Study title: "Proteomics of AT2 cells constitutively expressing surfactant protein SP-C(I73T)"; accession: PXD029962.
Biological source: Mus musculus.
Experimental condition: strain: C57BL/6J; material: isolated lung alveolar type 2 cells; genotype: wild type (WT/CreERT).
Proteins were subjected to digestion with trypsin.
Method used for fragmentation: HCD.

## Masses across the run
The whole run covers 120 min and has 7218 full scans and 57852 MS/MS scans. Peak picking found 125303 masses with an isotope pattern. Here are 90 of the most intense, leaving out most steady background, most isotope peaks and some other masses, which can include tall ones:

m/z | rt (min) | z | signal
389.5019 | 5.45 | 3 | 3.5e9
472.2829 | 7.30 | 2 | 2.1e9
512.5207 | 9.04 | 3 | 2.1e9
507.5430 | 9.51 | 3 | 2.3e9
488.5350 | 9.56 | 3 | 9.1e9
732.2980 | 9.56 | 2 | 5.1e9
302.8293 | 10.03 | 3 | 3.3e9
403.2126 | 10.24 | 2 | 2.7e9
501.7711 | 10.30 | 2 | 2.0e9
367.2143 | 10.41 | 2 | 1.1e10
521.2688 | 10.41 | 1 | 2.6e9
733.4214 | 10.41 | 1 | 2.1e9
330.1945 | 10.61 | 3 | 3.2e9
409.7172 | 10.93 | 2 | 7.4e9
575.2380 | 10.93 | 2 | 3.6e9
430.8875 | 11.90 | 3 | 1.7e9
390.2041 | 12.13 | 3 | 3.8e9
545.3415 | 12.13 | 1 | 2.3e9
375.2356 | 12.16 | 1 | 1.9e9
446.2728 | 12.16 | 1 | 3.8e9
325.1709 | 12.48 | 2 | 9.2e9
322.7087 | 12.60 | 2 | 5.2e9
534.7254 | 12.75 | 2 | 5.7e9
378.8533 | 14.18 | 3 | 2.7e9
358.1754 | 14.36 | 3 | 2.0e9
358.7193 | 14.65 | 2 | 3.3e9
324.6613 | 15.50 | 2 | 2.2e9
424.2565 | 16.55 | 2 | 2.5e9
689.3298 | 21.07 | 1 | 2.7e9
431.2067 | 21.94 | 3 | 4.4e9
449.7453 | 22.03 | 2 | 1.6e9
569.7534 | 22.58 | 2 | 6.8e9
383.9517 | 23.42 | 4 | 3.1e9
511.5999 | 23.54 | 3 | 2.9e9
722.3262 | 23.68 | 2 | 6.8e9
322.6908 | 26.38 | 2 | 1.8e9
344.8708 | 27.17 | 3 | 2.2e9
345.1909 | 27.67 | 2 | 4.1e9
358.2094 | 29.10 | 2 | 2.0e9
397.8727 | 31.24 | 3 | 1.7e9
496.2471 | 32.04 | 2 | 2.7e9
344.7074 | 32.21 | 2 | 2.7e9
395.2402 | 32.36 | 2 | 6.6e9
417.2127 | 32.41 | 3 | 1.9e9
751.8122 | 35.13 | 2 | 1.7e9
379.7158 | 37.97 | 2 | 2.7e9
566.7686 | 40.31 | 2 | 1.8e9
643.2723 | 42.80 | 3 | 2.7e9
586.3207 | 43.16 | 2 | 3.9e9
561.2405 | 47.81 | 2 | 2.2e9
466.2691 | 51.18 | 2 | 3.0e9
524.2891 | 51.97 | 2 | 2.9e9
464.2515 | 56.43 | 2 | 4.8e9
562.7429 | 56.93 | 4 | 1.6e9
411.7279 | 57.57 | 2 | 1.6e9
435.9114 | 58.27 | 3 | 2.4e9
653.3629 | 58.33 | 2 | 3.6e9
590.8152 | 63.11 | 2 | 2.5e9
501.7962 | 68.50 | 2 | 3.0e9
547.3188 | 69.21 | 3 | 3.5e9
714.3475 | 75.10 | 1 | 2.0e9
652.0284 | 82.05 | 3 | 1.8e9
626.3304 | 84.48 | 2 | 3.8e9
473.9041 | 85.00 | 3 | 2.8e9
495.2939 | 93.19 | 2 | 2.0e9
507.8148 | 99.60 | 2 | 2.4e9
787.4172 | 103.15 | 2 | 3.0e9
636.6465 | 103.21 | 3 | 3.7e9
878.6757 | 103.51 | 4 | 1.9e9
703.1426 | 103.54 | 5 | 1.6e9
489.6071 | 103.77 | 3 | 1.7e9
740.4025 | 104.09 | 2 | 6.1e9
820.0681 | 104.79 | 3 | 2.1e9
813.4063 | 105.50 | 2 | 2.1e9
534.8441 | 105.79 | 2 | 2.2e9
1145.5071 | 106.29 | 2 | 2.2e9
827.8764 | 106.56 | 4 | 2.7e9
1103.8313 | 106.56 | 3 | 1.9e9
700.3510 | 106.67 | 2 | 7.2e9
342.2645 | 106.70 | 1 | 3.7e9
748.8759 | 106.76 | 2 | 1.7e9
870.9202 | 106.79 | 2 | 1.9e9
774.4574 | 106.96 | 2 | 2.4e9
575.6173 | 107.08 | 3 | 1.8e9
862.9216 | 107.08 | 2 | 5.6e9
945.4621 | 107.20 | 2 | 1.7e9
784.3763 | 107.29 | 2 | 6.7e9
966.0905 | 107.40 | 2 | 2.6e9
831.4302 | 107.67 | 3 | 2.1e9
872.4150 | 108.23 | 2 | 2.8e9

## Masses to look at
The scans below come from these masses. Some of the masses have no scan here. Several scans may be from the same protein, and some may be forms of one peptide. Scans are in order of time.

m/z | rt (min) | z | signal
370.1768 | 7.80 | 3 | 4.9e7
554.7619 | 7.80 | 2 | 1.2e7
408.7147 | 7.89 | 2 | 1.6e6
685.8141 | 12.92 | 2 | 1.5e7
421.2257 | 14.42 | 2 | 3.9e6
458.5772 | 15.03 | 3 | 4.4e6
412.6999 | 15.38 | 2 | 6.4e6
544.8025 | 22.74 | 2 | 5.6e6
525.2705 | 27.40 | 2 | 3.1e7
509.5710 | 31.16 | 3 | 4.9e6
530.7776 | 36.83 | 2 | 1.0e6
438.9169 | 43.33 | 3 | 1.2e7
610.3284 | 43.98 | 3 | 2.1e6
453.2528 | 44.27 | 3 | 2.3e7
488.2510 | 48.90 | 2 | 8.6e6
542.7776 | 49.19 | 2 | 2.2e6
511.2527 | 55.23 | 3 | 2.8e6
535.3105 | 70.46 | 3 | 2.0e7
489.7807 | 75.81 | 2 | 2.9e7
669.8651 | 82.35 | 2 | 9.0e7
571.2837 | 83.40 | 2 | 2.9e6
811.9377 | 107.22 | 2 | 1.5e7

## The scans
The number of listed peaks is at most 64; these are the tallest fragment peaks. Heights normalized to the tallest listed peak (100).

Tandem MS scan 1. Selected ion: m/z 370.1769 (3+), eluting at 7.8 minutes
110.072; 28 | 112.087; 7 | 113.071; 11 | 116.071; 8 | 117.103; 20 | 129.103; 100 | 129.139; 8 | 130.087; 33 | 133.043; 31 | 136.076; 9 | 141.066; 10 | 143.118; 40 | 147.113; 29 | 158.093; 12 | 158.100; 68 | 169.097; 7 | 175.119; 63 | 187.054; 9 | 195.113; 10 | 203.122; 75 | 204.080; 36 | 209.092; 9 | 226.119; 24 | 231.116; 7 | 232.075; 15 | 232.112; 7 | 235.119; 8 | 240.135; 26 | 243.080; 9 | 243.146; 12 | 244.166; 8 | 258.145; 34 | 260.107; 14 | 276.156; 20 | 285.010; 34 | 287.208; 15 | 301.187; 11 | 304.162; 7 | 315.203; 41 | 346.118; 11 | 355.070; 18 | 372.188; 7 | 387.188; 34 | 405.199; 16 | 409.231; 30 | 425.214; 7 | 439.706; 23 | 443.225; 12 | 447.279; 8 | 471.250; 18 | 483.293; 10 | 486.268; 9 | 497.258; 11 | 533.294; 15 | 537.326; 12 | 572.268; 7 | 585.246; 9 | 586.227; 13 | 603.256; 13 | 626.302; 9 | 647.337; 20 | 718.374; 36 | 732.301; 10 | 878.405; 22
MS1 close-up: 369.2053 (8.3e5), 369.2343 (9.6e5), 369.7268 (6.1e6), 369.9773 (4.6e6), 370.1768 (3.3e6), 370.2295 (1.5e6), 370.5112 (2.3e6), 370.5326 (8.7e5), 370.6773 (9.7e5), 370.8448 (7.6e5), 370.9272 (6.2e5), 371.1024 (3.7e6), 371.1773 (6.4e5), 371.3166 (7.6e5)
Explained peaks: 147.113 [y1+]; 276.156 [y2+]; 405.199 [y3+]; 533.294 [y4+]; 647.337 [y5+]; 718.374 [y6+]; 878.405 [y7+]; 439.706 [y7++]; 231.116 [b2+]; 129.103 [y1-H2O+]; 130.087 [y1-NH3+]; 258.145 [y2-H2O+]; 387.188 [y3-H2O+]; 203.122 [a2+]; 346.118 [int. C(+57.02)AN]; 372.188 [int. NKE]; 443.225 [int. ANKE]; 133.043 [imm C(cam)]
Top candidate: MVC(+57.02)ANKEEK (99%)
Protein: Glutathione reductase, mitochondrial (Gsr, P47791)

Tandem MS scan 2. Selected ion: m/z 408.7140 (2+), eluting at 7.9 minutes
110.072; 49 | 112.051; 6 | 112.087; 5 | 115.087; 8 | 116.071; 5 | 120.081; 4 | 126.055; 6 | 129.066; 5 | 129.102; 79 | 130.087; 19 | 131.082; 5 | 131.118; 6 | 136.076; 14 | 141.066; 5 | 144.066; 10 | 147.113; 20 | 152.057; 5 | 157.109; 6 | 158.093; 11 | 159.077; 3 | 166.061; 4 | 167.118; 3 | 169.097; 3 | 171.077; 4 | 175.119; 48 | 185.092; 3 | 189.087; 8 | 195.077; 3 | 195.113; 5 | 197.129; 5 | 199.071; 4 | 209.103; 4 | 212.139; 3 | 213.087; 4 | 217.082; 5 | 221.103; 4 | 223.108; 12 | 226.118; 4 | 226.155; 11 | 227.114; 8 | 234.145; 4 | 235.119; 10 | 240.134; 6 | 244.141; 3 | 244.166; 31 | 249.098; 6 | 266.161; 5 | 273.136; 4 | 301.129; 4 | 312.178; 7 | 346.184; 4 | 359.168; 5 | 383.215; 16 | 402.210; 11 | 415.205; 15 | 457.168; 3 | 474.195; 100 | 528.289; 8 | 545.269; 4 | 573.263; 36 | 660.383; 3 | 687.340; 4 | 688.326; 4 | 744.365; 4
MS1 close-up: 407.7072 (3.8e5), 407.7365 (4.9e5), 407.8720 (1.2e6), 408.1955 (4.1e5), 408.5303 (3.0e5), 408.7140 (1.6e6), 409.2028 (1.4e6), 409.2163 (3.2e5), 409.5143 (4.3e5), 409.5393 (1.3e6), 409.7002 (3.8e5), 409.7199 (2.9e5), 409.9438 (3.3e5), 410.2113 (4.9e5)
Explained peaks: 147.113 [y1+]; 244.166 [y2+]; 244.141 [b2+]; 359.168 [b3+]; 474.195 [b4+]; 573.263 [b5+]; 129.102 [y1-H2O+]; 130.087 [y1-NH3+]; 226.155 [y2-H2O+]; 227.114 [b2-NH3+]; 457.168 [b4-NH3+]; 545.269 [a5+]; 112.087 [imm R-NH3]
Top candidate: SRDDVPK (98%)
Protein: All-trans-retinol dehydrogenase [NAD(+)] ADH7 (Adh7, Q64437)

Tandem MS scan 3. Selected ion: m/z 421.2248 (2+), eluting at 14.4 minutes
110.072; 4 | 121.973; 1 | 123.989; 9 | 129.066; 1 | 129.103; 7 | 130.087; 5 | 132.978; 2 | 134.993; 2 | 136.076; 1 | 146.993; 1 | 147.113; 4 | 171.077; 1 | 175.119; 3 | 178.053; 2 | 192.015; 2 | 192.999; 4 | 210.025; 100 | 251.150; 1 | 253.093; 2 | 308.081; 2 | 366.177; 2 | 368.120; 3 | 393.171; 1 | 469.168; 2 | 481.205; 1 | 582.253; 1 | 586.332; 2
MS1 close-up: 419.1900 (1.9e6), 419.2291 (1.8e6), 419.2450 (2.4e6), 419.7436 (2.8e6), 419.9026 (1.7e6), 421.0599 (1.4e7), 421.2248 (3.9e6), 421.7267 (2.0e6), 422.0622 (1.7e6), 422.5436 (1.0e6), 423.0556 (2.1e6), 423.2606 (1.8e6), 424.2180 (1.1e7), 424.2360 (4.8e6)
Explained peaks: 147.113 [y1+]; 469.168 [b4+]; 582.253 [b5+]; 129.103 [y1-H2O+]; 130.087 [y1-NH3+]; 110.072 [imm H]
Top candidate: TDDHIIK (90%)
Protein: All-trans-retinol dehydrogenase [NAD(+)] ADH7 (Adh7, Q64437)

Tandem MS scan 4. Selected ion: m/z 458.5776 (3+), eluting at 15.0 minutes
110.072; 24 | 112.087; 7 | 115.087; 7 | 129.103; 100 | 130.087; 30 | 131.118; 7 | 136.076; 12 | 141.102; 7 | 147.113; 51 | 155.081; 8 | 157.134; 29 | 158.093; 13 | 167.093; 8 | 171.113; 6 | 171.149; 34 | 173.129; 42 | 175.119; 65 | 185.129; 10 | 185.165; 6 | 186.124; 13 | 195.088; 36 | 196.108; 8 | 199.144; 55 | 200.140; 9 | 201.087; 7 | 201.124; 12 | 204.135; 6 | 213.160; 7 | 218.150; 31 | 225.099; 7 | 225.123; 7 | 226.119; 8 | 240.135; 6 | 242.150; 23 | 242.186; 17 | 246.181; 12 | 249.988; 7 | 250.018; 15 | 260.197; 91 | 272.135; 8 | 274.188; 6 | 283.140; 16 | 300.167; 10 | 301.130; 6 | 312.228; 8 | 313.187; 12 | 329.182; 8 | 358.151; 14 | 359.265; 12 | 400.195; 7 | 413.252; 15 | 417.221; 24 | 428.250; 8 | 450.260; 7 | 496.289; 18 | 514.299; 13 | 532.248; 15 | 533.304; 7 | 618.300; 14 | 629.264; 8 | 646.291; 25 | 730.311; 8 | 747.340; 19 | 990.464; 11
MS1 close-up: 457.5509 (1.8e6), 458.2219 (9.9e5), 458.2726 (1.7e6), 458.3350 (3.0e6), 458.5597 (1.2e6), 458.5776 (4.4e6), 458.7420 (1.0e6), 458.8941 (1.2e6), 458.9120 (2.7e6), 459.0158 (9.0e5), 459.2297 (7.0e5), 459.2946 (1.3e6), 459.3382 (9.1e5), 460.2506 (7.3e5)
Explained peaks: 175.119 [y1+]; 618.300 [y4+]; 747.340 [y5+]; 990.464 [y7+]; 185.129 [b2+]; 158.093 [y1-NH3+]; 730.311 [y5-NH3+]; 157.134 [a2+]; 112.087 [imm R-NH3]
Top candidate: ALAKDKEWQER (90%)
Protein: Protein NipSnap homolog 3B (Nipsnap3b, Q9CQE1)

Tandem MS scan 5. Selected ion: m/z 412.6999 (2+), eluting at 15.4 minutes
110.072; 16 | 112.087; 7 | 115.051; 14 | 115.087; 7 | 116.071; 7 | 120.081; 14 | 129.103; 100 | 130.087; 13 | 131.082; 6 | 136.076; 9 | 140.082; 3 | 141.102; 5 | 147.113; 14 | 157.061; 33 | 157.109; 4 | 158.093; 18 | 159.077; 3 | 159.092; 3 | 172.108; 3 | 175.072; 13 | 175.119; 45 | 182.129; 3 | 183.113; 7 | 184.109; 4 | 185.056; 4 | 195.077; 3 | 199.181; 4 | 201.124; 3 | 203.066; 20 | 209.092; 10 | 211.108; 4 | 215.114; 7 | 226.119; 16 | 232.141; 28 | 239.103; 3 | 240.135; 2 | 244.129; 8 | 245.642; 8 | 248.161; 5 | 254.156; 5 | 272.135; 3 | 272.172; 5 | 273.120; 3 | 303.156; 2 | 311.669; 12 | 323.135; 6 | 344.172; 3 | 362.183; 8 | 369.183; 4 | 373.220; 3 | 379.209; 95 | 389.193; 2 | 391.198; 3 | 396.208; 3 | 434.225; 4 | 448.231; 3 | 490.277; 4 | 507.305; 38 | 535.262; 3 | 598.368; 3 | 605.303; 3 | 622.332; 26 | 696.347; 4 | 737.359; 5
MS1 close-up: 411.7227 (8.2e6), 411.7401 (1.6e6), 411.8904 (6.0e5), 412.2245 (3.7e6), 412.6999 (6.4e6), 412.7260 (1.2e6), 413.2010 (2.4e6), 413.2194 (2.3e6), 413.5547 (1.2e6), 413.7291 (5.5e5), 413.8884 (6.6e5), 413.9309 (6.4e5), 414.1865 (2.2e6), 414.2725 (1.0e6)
Explained peaks: 175.119 [y1+]; 232.141 [y2+]; 379.209 [y3+]; 507.305 [y4+]; 254.156 [y4++]; 622.332 [y5+]; 311.669 [y5++]; 737.359 [y6+]; 369.183 [y6++]; 203.066 [b2+]; 157.109 [y1-H2O+]; 158.093 [y1-NH3+]; 215.114 [y2-NH3+]; 362.183 [y3-NH3+]; 490.277 [y4-NH3+]; 245.642 [y4-NH3++]; 605.303 [y5-NH3+]; 303.156 [y5-NH3++]; 185.056 [b2-H2O+]; 175.072 [a2+]; 244.129 [int. DK]; 391.198 [int. DKF]; 112.087 [imm R-NH3]; 120.081 [imm F]
Top candidate: SDDKFGR (99%)
Protein: Coatomer subunit delta (Arcn1, Q5XJY5)

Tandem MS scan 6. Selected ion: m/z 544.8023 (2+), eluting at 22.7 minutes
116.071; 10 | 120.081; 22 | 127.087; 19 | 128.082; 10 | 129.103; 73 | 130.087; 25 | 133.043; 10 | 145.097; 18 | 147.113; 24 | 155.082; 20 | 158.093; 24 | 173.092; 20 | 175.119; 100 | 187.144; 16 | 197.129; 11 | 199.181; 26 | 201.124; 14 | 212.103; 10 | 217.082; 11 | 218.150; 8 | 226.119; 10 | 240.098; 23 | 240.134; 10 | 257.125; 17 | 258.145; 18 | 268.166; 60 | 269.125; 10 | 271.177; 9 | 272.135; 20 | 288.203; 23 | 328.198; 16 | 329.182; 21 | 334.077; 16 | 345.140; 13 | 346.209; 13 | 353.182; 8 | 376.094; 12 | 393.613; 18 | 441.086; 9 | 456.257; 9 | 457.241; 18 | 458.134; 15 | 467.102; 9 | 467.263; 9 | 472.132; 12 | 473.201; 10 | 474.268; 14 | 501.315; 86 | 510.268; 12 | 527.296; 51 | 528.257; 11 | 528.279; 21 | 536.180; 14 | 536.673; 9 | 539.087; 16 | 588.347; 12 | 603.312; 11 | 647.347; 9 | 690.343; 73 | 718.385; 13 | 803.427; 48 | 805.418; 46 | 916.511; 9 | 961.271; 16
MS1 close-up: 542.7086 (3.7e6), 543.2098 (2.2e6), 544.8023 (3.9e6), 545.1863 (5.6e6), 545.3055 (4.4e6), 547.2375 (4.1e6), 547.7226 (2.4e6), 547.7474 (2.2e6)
Explained peaks: 147.113 [y1+]; 218.150 [y2+]; 346.209 [y3+]; 474.268 [y4+]; 603.312 [y5+]; 690.343 [y6+]; 803.427 [y7+]; 916.511 [y8+]; 173.092 [b2+]; 129.103 [y1-H2O+]; 130.087 [y1-NH3+]; 201.124 [y2-NH3+]; 328.198 [y3-H2O+]; 329.182 [y3-NH3+]; 456.257 [y4-H2O+]; 457.241 [y4-NH3+]; 155.082 [b2-H2O+]; 268.166 [b3-H2O+]; 145.097 [a2+]; 345.140 [int. SEQ]; 473.201 [int. SEQQ]
Top candidate: ATIISEQQAK (99%)
Protein: Signal transducer and activator of transcription 5B (Stat5b, P42232) (or a close relative)

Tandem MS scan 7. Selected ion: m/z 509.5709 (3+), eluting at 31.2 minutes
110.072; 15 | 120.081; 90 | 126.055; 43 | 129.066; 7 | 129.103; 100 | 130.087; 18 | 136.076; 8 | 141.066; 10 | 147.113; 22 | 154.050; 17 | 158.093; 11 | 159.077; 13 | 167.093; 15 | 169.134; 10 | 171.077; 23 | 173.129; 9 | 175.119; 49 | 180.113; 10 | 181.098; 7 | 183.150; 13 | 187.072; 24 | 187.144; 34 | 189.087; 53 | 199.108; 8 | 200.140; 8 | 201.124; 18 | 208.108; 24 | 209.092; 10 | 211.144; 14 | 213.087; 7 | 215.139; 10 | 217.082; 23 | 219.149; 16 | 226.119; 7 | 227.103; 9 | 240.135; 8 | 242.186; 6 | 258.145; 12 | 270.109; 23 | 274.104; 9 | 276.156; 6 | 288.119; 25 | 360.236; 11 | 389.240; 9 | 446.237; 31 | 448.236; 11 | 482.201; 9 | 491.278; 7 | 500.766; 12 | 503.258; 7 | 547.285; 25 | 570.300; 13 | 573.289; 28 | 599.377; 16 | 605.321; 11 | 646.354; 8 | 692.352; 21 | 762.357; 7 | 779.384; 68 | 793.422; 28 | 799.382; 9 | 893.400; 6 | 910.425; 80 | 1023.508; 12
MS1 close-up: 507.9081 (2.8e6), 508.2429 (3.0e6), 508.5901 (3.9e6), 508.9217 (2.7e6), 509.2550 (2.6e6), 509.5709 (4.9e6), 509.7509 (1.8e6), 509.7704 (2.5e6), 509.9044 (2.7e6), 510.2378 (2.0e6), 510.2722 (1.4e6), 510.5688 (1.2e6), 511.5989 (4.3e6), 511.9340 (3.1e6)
Explained peaks: 175.119 [y1+]; 360.236 [y3+]; 491.278 [y4+]; 605.321 [y5+]; 692.352 [y6+]; 779.384 [y7+]; 910.425 [y8+]; 1023.508 [y9+]; 217.082 [b2+]; 274.104 [b3+]; 158.093 [y1-NH3+]; 762.357 [y7-NH3+]; 893.400 [y8-NH3+]; 503.258 [y9-H2O++]; 189.087 [a2+]; 270.109 [int. GET-H2O]; 288.119 [int. GET]
Top candidate: SEGETIMSSNMGKR (99%)
Protein: Coatomer subunit delta (Arcn1, Q5XJY5)

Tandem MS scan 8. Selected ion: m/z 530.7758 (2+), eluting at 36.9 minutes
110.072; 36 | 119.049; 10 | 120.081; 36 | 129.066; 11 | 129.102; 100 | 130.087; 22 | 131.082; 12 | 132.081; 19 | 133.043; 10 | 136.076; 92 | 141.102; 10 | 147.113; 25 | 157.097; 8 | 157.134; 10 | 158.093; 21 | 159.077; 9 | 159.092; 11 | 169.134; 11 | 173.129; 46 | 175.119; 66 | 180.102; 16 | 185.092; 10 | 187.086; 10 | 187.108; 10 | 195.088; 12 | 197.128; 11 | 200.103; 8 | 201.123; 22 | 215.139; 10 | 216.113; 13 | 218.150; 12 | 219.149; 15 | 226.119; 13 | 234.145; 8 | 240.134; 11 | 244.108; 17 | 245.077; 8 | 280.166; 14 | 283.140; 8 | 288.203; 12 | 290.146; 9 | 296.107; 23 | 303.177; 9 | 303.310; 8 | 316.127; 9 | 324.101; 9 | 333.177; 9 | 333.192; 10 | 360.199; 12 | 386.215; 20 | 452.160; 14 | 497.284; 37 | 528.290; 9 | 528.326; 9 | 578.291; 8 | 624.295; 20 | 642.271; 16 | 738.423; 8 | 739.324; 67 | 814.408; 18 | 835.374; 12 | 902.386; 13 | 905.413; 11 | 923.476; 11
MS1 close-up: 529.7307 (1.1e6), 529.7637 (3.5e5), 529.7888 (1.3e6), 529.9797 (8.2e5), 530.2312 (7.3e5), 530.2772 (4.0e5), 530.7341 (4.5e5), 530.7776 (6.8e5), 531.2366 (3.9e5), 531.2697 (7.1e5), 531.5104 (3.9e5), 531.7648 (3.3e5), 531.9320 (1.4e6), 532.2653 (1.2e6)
Explained peaks: none
Top candidate: unidentified

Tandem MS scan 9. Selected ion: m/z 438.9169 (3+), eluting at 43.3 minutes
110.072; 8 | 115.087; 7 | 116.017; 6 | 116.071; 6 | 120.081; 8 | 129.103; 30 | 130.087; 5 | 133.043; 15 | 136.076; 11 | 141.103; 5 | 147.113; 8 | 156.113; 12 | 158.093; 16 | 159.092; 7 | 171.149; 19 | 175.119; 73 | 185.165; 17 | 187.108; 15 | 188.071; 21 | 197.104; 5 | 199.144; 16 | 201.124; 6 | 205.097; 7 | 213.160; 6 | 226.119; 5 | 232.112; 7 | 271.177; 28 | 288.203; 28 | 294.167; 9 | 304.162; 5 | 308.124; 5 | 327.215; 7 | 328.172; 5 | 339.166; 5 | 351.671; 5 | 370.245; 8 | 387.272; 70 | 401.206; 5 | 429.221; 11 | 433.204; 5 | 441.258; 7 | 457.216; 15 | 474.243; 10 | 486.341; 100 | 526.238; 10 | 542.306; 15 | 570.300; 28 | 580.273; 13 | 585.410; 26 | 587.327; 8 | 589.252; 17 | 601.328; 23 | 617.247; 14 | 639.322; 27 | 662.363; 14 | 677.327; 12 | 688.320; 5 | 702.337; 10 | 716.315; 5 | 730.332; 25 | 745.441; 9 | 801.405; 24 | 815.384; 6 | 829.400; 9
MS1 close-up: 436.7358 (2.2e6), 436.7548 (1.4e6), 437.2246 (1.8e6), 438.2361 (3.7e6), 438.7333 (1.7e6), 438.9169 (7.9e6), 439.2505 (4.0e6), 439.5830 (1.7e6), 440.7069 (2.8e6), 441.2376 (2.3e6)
Explained peaks: 175.119 [y1+]; 288.203 [y2+]; 387.272 [y3+]; 486.341 [y4+]; 585.410 [y5+]; 745.441 [y6+]; 601.328 [y10++]; 327.215 [b3+]; 441.258 [b4+]; 570.300 [b5+]; 730.332 [b6+]; 829.400 [b7+]; 158.093 [y1-NH3+]; 271.177 [y2-NH3+]; 370.245 [y3-NH3+]; 542.306 [a5+]; 702.337 [a6+]; 801.405 [a7+]; 171.149 [int. VV-CO]; 185.165 [int. VI-CO]; 199.144 [int. VV]; 213.160 [int. VI]; 328.172 [int. GRN]; 457.216 [int. GRNE]; 133.043 [imm C(cam)]
Top candidate: IGRNEC(+57.02)VVVIR (99%)
Protein: Eukaryotic translation initiation factor 2 subunit 1 (Eif2s1, Q6ZWX6)

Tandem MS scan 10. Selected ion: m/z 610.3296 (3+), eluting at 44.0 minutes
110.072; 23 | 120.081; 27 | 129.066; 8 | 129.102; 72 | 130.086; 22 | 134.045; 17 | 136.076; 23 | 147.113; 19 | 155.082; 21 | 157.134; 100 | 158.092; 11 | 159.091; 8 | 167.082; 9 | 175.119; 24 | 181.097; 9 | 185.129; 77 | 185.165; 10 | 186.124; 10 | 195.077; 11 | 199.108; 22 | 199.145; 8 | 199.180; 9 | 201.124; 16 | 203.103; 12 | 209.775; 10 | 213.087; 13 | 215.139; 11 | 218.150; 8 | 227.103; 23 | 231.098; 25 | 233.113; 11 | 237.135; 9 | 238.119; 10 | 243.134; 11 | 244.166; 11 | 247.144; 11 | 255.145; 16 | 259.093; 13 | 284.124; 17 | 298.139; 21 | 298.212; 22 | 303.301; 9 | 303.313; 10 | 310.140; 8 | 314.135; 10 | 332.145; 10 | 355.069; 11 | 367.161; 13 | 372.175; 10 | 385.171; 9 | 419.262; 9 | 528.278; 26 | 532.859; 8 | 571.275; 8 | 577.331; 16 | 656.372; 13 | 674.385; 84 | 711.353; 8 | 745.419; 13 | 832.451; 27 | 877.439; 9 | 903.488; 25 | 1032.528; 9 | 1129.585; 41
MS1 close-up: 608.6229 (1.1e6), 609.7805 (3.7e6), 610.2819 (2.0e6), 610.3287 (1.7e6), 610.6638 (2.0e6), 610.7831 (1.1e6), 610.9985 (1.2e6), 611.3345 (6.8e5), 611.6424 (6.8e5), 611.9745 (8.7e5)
Explained peaks: 147.113 [y1+]; 419.262 [y4+]; 577.331 [y6+]; 674.385 [y7+]; 745.419 [y8+]; 832.451 [y9+]; 903.488 [y10+]; 1032.528 [y11+]; 1129.585 [y12+]; 185.129 [b2+]; 298.212 [b3+]; 129.102 [y1-H2O+]; 130.086 [y1-NH3+]; 656.372 [y7-H2O+]; 157.134 [a2+]; 298.139 [int. PEA]; 314.135 [int. TET-H2O]; 332.145 [int. TET]; 385.171 [int. PEAS]; 528.278 [int. PGTSGK]
Top candidate: ALLATETPEASAPGTSGKK (99%)
Protein: Ribosomal L1 domain-containing protein 1 (Rsl1d1, Q8BVY0)

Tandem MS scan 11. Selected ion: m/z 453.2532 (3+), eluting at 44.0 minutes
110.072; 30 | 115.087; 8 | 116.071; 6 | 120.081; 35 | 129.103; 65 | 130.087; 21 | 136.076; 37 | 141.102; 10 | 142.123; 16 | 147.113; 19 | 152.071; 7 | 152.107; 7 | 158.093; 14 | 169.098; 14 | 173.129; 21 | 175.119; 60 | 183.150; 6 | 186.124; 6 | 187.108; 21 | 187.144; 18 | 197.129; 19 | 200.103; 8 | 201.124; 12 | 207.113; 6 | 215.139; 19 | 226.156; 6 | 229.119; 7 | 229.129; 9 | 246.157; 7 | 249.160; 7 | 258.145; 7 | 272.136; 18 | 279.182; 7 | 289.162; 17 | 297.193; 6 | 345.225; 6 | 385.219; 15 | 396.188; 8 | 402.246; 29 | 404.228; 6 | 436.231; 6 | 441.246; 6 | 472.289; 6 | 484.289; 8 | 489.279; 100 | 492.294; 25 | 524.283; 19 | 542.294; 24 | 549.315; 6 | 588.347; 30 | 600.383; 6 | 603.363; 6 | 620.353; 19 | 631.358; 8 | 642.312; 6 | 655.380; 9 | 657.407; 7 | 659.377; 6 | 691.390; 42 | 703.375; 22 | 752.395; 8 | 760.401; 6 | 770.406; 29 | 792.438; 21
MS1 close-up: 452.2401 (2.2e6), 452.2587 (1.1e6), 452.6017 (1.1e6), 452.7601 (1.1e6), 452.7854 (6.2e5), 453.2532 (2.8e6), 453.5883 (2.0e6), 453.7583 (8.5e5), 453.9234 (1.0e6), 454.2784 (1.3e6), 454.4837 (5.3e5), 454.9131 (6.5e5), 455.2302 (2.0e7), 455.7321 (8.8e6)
Explained peaks: 175.119 [y1+]; 289.162 [y2+]; 402.246 [y3+]; 489.279 [y4+]; 588.347 [y5+]; 703.375 [y6+]; 226.156 [b2+]; 297.193 [b3+]; 441.246 [b5+]; 542.294 [b6+]; 655.380 [b7+]; 770.406 [b8+]; 158.093 [y1-NH3+]; 272.136 [y2-NH3+]; 385.219 [y3-NH3+]; 279.182 [b3-H2O+]; 524.283 [b6-H2O+]; 752.395 [b8-H2O+]
Top candidate: KPASGTLDVSLNR (99%)
Protein: COP9 signalosome complex subunit 8 (Cops8, Q8VBV7)

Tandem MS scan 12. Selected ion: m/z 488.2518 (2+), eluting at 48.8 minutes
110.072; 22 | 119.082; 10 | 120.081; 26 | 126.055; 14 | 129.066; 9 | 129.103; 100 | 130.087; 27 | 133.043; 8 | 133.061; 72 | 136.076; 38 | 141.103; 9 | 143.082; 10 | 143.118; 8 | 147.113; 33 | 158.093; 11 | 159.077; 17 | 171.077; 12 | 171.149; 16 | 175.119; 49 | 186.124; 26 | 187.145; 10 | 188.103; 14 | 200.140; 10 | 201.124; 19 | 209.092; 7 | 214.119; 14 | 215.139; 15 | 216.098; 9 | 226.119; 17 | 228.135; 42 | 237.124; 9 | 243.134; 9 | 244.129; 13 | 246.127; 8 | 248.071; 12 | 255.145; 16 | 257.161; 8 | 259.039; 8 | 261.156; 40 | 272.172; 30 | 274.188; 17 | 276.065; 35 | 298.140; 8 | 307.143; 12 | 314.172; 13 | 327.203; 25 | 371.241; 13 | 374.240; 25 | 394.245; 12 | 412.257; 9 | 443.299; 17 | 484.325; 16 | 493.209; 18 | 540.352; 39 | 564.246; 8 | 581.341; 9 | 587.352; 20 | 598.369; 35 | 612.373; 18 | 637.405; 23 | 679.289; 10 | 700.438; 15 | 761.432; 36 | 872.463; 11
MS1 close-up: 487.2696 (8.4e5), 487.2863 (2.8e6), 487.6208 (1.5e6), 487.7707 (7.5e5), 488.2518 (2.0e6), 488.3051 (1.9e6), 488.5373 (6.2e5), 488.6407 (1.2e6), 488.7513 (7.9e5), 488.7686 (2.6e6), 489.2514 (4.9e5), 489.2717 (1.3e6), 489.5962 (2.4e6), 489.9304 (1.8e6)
Explained peaks: 147.113 [y1+]; 261.156 [y2+]; 374.240 [y3+]; 587.352 [y5+]; 700.438 [y6+]; 276.065 [b2+]; 129.103 [y1-H2O+]; 130.087 [y1-NH3+]; 244.129 [y2-NH3+]; 248.071 [a2+]; 133.043 [imm C(cam)]
Top candidate: DC(+57.02)LNVLNK (99%)
Protein: Prefoldin subunit 5 (Pfdn5, Q9WU28)

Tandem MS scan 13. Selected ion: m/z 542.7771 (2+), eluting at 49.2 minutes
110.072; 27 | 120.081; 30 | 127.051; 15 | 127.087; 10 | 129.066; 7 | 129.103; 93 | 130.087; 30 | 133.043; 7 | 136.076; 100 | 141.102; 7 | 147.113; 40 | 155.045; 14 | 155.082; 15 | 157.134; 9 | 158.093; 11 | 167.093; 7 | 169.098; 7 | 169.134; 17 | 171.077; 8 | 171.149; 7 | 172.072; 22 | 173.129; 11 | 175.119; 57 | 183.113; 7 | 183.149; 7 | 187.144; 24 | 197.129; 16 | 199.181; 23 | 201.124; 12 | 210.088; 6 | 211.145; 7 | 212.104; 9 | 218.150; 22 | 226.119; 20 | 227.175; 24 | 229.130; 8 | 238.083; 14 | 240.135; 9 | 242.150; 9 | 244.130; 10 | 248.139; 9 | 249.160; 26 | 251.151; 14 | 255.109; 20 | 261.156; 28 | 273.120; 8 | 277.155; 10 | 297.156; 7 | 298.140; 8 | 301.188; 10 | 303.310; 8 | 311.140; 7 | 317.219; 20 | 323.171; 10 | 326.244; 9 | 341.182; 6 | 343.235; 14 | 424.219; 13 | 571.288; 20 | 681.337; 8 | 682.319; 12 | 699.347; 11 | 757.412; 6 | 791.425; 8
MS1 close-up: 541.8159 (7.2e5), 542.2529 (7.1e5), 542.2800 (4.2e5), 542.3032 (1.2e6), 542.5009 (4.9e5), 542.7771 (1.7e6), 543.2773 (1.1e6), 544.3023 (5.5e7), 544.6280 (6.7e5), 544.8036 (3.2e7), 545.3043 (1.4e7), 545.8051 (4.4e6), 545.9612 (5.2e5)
Explained peaks: 147.113 [y1+]; 261.156 [y2+]; 424.219 [y3+]; 571.288 [y4+]; 699.347 [y5+]; 172.072 [b2+]; 273.120 [b3+]; 129.103 [y1-H2O+]; 130.087 [y1-NH3+]; 244.130 [y2-NH3+]; 682.319 [y5-NH3+]; 155.045 [b2-NH3+]; 255.109 [b3-H2O+]; 120.081 [imm F]; 136.076 [imm Y]
Top candidate: GNTLQFYNK (99%)
Protein: Oxygen-regulated protein 1 (Rp1, A0A140LHJ6)

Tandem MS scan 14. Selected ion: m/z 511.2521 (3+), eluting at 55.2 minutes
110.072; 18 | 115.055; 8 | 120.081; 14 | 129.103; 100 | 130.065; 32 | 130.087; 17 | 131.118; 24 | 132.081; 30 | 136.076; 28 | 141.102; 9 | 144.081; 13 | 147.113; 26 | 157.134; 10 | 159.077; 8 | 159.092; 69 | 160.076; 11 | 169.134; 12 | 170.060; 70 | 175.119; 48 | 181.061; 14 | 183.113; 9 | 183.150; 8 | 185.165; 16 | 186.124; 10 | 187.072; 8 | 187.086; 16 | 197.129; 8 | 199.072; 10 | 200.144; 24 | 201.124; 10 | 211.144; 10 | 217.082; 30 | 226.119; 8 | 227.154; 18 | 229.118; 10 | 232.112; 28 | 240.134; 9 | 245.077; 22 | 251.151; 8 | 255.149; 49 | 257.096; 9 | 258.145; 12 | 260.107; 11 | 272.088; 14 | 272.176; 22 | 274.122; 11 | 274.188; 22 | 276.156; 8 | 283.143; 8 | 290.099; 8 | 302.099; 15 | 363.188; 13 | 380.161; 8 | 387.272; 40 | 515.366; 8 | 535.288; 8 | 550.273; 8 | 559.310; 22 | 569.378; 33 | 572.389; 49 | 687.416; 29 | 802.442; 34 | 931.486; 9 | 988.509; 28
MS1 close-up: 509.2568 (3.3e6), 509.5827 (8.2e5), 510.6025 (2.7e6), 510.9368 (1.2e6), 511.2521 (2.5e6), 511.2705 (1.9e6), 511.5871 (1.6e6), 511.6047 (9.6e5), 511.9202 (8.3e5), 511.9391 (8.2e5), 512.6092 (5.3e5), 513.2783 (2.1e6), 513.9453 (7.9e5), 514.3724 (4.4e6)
Explained peaks: 175.119 [y1+]; 274.188 [y2+]; 387.272 [y3+]; 515.366 [y4+]; 572.389 [y5+]; 687.416 [y6+]; 802.442 [y7+]; 931.486 [y8+]; 988.509 [y9+]; 550.273 [y10-H2O++]; 272.176 [a2+]; 302.099 [int. DEG]; 159.092 [imm W]
Top candidate: WLDEGEDDGKIVR (99%)
Protein: Oxygen-regulated protein 1 (Rp1, A0A140LHJ6)

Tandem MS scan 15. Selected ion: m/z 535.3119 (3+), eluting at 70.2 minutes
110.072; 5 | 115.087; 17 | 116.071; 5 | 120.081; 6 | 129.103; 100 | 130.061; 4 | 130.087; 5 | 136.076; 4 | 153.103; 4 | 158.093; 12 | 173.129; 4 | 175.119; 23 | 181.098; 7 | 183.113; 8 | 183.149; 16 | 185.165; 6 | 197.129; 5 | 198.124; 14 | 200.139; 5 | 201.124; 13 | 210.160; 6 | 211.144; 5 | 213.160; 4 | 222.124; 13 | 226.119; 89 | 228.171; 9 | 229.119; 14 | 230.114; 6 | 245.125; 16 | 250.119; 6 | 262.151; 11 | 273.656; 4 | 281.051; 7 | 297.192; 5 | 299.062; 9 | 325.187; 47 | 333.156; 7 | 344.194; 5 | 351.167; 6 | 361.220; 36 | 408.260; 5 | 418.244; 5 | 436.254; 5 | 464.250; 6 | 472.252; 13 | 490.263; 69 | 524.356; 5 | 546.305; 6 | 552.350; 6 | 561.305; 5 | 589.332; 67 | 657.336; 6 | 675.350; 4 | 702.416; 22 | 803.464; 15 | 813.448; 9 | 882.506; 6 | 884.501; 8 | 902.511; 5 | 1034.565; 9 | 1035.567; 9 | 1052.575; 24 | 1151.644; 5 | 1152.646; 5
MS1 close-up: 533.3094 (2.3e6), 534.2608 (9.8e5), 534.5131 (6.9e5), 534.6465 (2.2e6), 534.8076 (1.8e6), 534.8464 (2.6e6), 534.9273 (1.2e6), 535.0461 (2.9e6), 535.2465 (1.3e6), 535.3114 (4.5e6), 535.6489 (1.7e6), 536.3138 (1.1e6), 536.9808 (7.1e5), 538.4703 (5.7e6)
Explained peaks: none
Top candidate: not identified

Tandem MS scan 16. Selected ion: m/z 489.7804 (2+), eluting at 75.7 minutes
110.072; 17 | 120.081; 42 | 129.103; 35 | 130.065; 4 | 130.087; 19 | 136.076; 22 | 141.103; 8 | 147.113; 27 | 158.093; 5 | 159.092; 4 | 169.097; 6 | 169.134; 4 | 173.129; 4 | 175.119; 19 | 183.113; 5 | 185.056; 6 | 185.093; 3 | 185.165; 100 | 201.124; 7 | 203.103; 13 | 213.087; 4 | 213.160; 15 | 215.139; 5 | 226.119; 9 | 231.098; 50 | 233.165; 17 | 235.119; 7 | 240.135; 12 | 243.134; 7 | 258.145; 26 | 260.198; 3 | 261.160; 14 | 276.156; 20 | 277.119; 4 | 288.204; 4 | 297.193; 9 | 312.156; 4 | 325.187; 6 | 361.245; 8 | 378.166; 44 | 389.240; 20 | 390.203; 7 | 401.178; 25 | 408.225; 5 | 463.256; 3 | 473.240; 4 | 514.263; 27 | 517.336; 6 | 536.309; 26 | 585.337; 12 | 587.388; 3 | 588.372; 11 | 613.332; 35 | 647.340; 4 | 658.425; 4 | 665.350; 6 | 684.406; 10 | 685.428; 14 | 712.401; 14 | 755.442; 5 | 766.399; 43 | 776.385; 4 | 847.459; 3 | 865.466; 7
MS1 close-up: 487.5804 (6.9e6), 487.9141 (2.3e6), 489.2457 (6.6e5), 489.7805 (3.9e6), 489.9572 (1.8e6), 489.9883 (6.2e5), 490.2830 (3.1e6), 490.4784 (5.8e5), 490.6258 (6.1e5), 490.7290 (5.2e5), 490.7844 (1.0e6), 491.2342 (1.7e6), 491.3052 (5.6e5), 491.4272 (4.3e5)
Explained peaks: 147.113 [y1+]; 276.156 [y2+]; 389.240 [y3+]; 536.309 [y4+]; 665.350 [y5+]; 766.399 [y6+]; 865.466 [y7+]; 213.160 [b2+]; 129.103 [y1-H2O+]; 130.087 [y1-NH3+]; 258.145 [y2-H2O+]; 647.340 [y5-H2O+]; 847.459 [y7-H2O+]; 185.165 [a2+]; 378.166 [int. TEF]; 390.203 [int. EFL]; 120.081 [imm F]
Top candidate: LVTEFLEK (99%)
Protein: All-trans-retinol dehydrogenase [NAD(+)] ADH7 (Adh7, Q64437)

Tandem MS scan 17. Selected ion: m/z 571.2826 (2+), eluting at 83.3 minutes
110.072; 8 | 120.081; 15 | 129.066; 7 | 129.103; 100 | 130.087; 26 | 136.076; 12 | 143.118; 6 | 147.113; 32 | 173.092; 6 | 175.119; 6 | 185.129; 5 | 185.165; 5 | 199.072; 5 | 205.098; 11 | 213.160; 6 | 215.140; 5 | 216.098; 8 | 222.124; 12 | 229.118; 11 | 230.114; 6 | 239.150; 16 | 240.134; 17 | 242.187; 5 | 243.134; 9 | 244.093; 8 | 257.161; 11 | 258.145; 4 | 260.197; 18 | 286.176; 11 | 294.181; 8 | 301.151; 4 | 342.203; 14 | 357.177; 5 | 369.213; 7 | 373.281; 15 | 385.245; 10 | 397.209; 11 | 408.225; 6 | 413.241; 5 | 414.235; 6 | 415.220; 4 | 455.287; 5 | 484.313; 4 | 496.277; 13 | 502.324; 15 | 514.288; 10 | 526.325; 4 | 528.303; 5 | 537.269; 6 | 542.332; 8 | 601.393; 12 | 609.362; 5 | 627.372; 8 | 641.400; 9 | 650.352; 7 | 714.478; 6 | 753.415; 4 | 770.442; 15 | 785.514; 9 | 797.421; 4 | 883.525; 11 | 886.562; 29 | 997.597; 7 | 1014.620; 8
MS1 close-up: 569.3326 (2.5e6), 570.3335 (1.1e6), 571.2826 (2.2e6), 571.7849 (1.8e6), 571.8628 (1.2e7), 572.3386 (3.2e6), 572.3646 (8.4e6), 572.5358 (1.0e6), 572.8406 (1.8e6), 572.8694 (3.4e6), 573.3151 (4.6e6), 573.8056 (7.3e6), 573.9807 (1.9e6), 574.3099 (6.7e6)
Explained peaks: 147.113 [y1+]; 294.181 [y2+]; 408.225 [y3+]; 537.269 [y4+]; 650.352 [y5+]; 797.421 [y6+]; 216.098 [b2+]; 129.103 [y1-H2O+]; 130.087 [y1-NH3+]; 199.072 [b2-NH3+]; 120.081 [imm F]
Top candidate: TNEFLENFK (99%)
Protein: Protein NipSnap homolog 3B (Nipsnap3b, Q9CQE1)

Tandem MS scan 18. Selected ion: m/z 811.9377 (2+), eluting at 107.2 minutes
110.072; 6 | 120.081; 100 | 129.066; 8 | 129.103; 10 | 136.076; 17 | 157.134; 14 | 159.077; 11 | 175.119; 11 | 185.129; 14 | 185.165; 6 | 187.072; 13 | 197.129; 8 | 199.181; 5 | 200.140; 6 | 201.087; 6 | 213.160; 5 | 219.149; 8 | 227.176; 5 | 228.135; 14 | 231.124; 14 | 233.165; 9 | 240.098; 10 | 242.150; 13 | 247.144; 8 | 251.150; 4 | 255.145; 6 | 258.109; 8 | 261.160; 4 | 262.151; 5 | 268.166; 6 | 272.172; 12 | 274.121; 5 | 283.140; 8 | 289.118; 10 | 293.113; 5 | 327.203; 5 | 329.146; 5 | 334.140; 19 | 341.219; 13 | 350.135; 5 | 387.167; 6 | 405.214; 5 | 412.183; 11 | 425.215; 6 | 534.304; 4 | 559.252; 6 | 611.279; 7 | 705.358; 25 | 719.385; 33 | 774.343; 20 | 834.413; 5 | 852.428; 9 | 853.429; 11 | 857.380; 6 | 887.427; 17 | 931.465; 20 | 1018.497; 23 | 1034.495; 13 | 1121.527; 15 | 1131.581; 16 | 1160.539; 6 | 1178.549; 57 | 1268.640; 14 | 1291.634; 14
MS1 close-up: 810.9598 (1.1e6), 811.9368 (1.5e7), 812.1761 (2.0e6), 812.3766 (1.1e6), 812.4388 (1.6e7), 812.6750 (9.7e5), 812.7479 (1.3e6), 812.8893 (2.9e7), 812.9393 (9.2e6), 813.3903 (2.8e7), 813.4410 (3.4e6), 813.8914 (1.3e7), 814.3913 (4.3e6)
Explained peaks: 705.358 [y6+]; 852.428 [y7+]; 242.150 [b3+]; 129.103 [y1-H2O+]; 405.214 [y3-H2O+]; 834.413 [y7-H2O+]; 120.081 [imm F]
Top candidate: AAVMATLLFPGQEFK (60%)
Protein: Methylthioribulose-1-phosphate dehydratase (Apip, Q9WVQ5), if the peptide is right

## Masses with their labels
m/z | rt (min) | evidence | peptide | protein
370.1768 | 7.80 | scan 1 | MVC(+57.02)ANKEEK | Gsr
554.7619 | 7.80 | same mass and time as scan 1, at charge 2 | MVC(+57.02)ANKEEK | Gsr
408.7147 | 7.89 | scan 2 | SRDDVPK | Adh7
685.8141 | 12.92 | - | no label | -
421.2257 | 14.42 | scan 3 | TDDHIIK | Adh7
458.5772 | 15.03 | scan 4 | ALAKDKEWQER | Nipsnap3b
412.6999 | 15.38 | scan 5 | SDDKFGR | Arcn1
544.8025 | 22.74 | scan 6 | ATIISEQQAK | Stat5b (or a close relative)
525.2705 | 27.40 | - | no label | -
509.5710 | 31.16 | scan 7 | SEGETIMSSNMGKR | Arcn1
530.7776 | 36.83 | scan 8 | no label | -
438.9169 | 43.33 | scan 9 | IGRNEC(+57.02)VVVIR | Eif2s1
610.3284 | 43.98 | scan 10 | ALLATETPEASAPGTSGKK | Rsl1d1
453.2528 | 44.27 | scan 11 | KPASGTLDVSLNR | Cops8
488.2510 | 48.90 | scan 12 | DC(+57.02)LNVLNK | Pfdn5
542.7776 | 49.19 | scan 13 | GNTLQFYNK | Rp1
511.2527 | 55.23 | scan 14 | WLDEGEDDGKIVR | Rp1
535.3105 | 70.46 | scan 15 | no label | -
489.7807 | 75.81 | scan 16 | LVTEFLEK | Adh7
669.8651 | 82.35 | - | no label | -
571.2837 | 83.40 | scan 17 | TNEFLENFK | Nipsnap3b
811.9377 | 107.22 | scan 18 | AAVMATLLFPGQEFK (uncertain) | Apip, if the peptide is right

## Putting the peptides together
- Scans 2, 3 and 16: 3 peptides of All-trans-retinol dehydrogenase [NAD(+)] ADH7 (Adh7, Q64437). These scans cover residues 49-55 and 324-338 of its 374 residues.
- Scans 4 and 17: 2 peptides of Protein NipSnap homolog 3B (Nipsnap3b, Q9CQE1). These scans cover residues 49-57 and 102-112 of its 247 residues.
- Scans 5 and 7: 2 peptides of Coatomer subunit delta (Arcn1, Q5XJY5). These scans cover residues 244-257 and 306-312 of its 511 residues.
- Scans 13 and 14: 2 peptides of Oxygen-regulated protein 1 (Rp1, A0A140LHJ6). These scans cover residues 507-519 and 553-561 of its 1371 residues.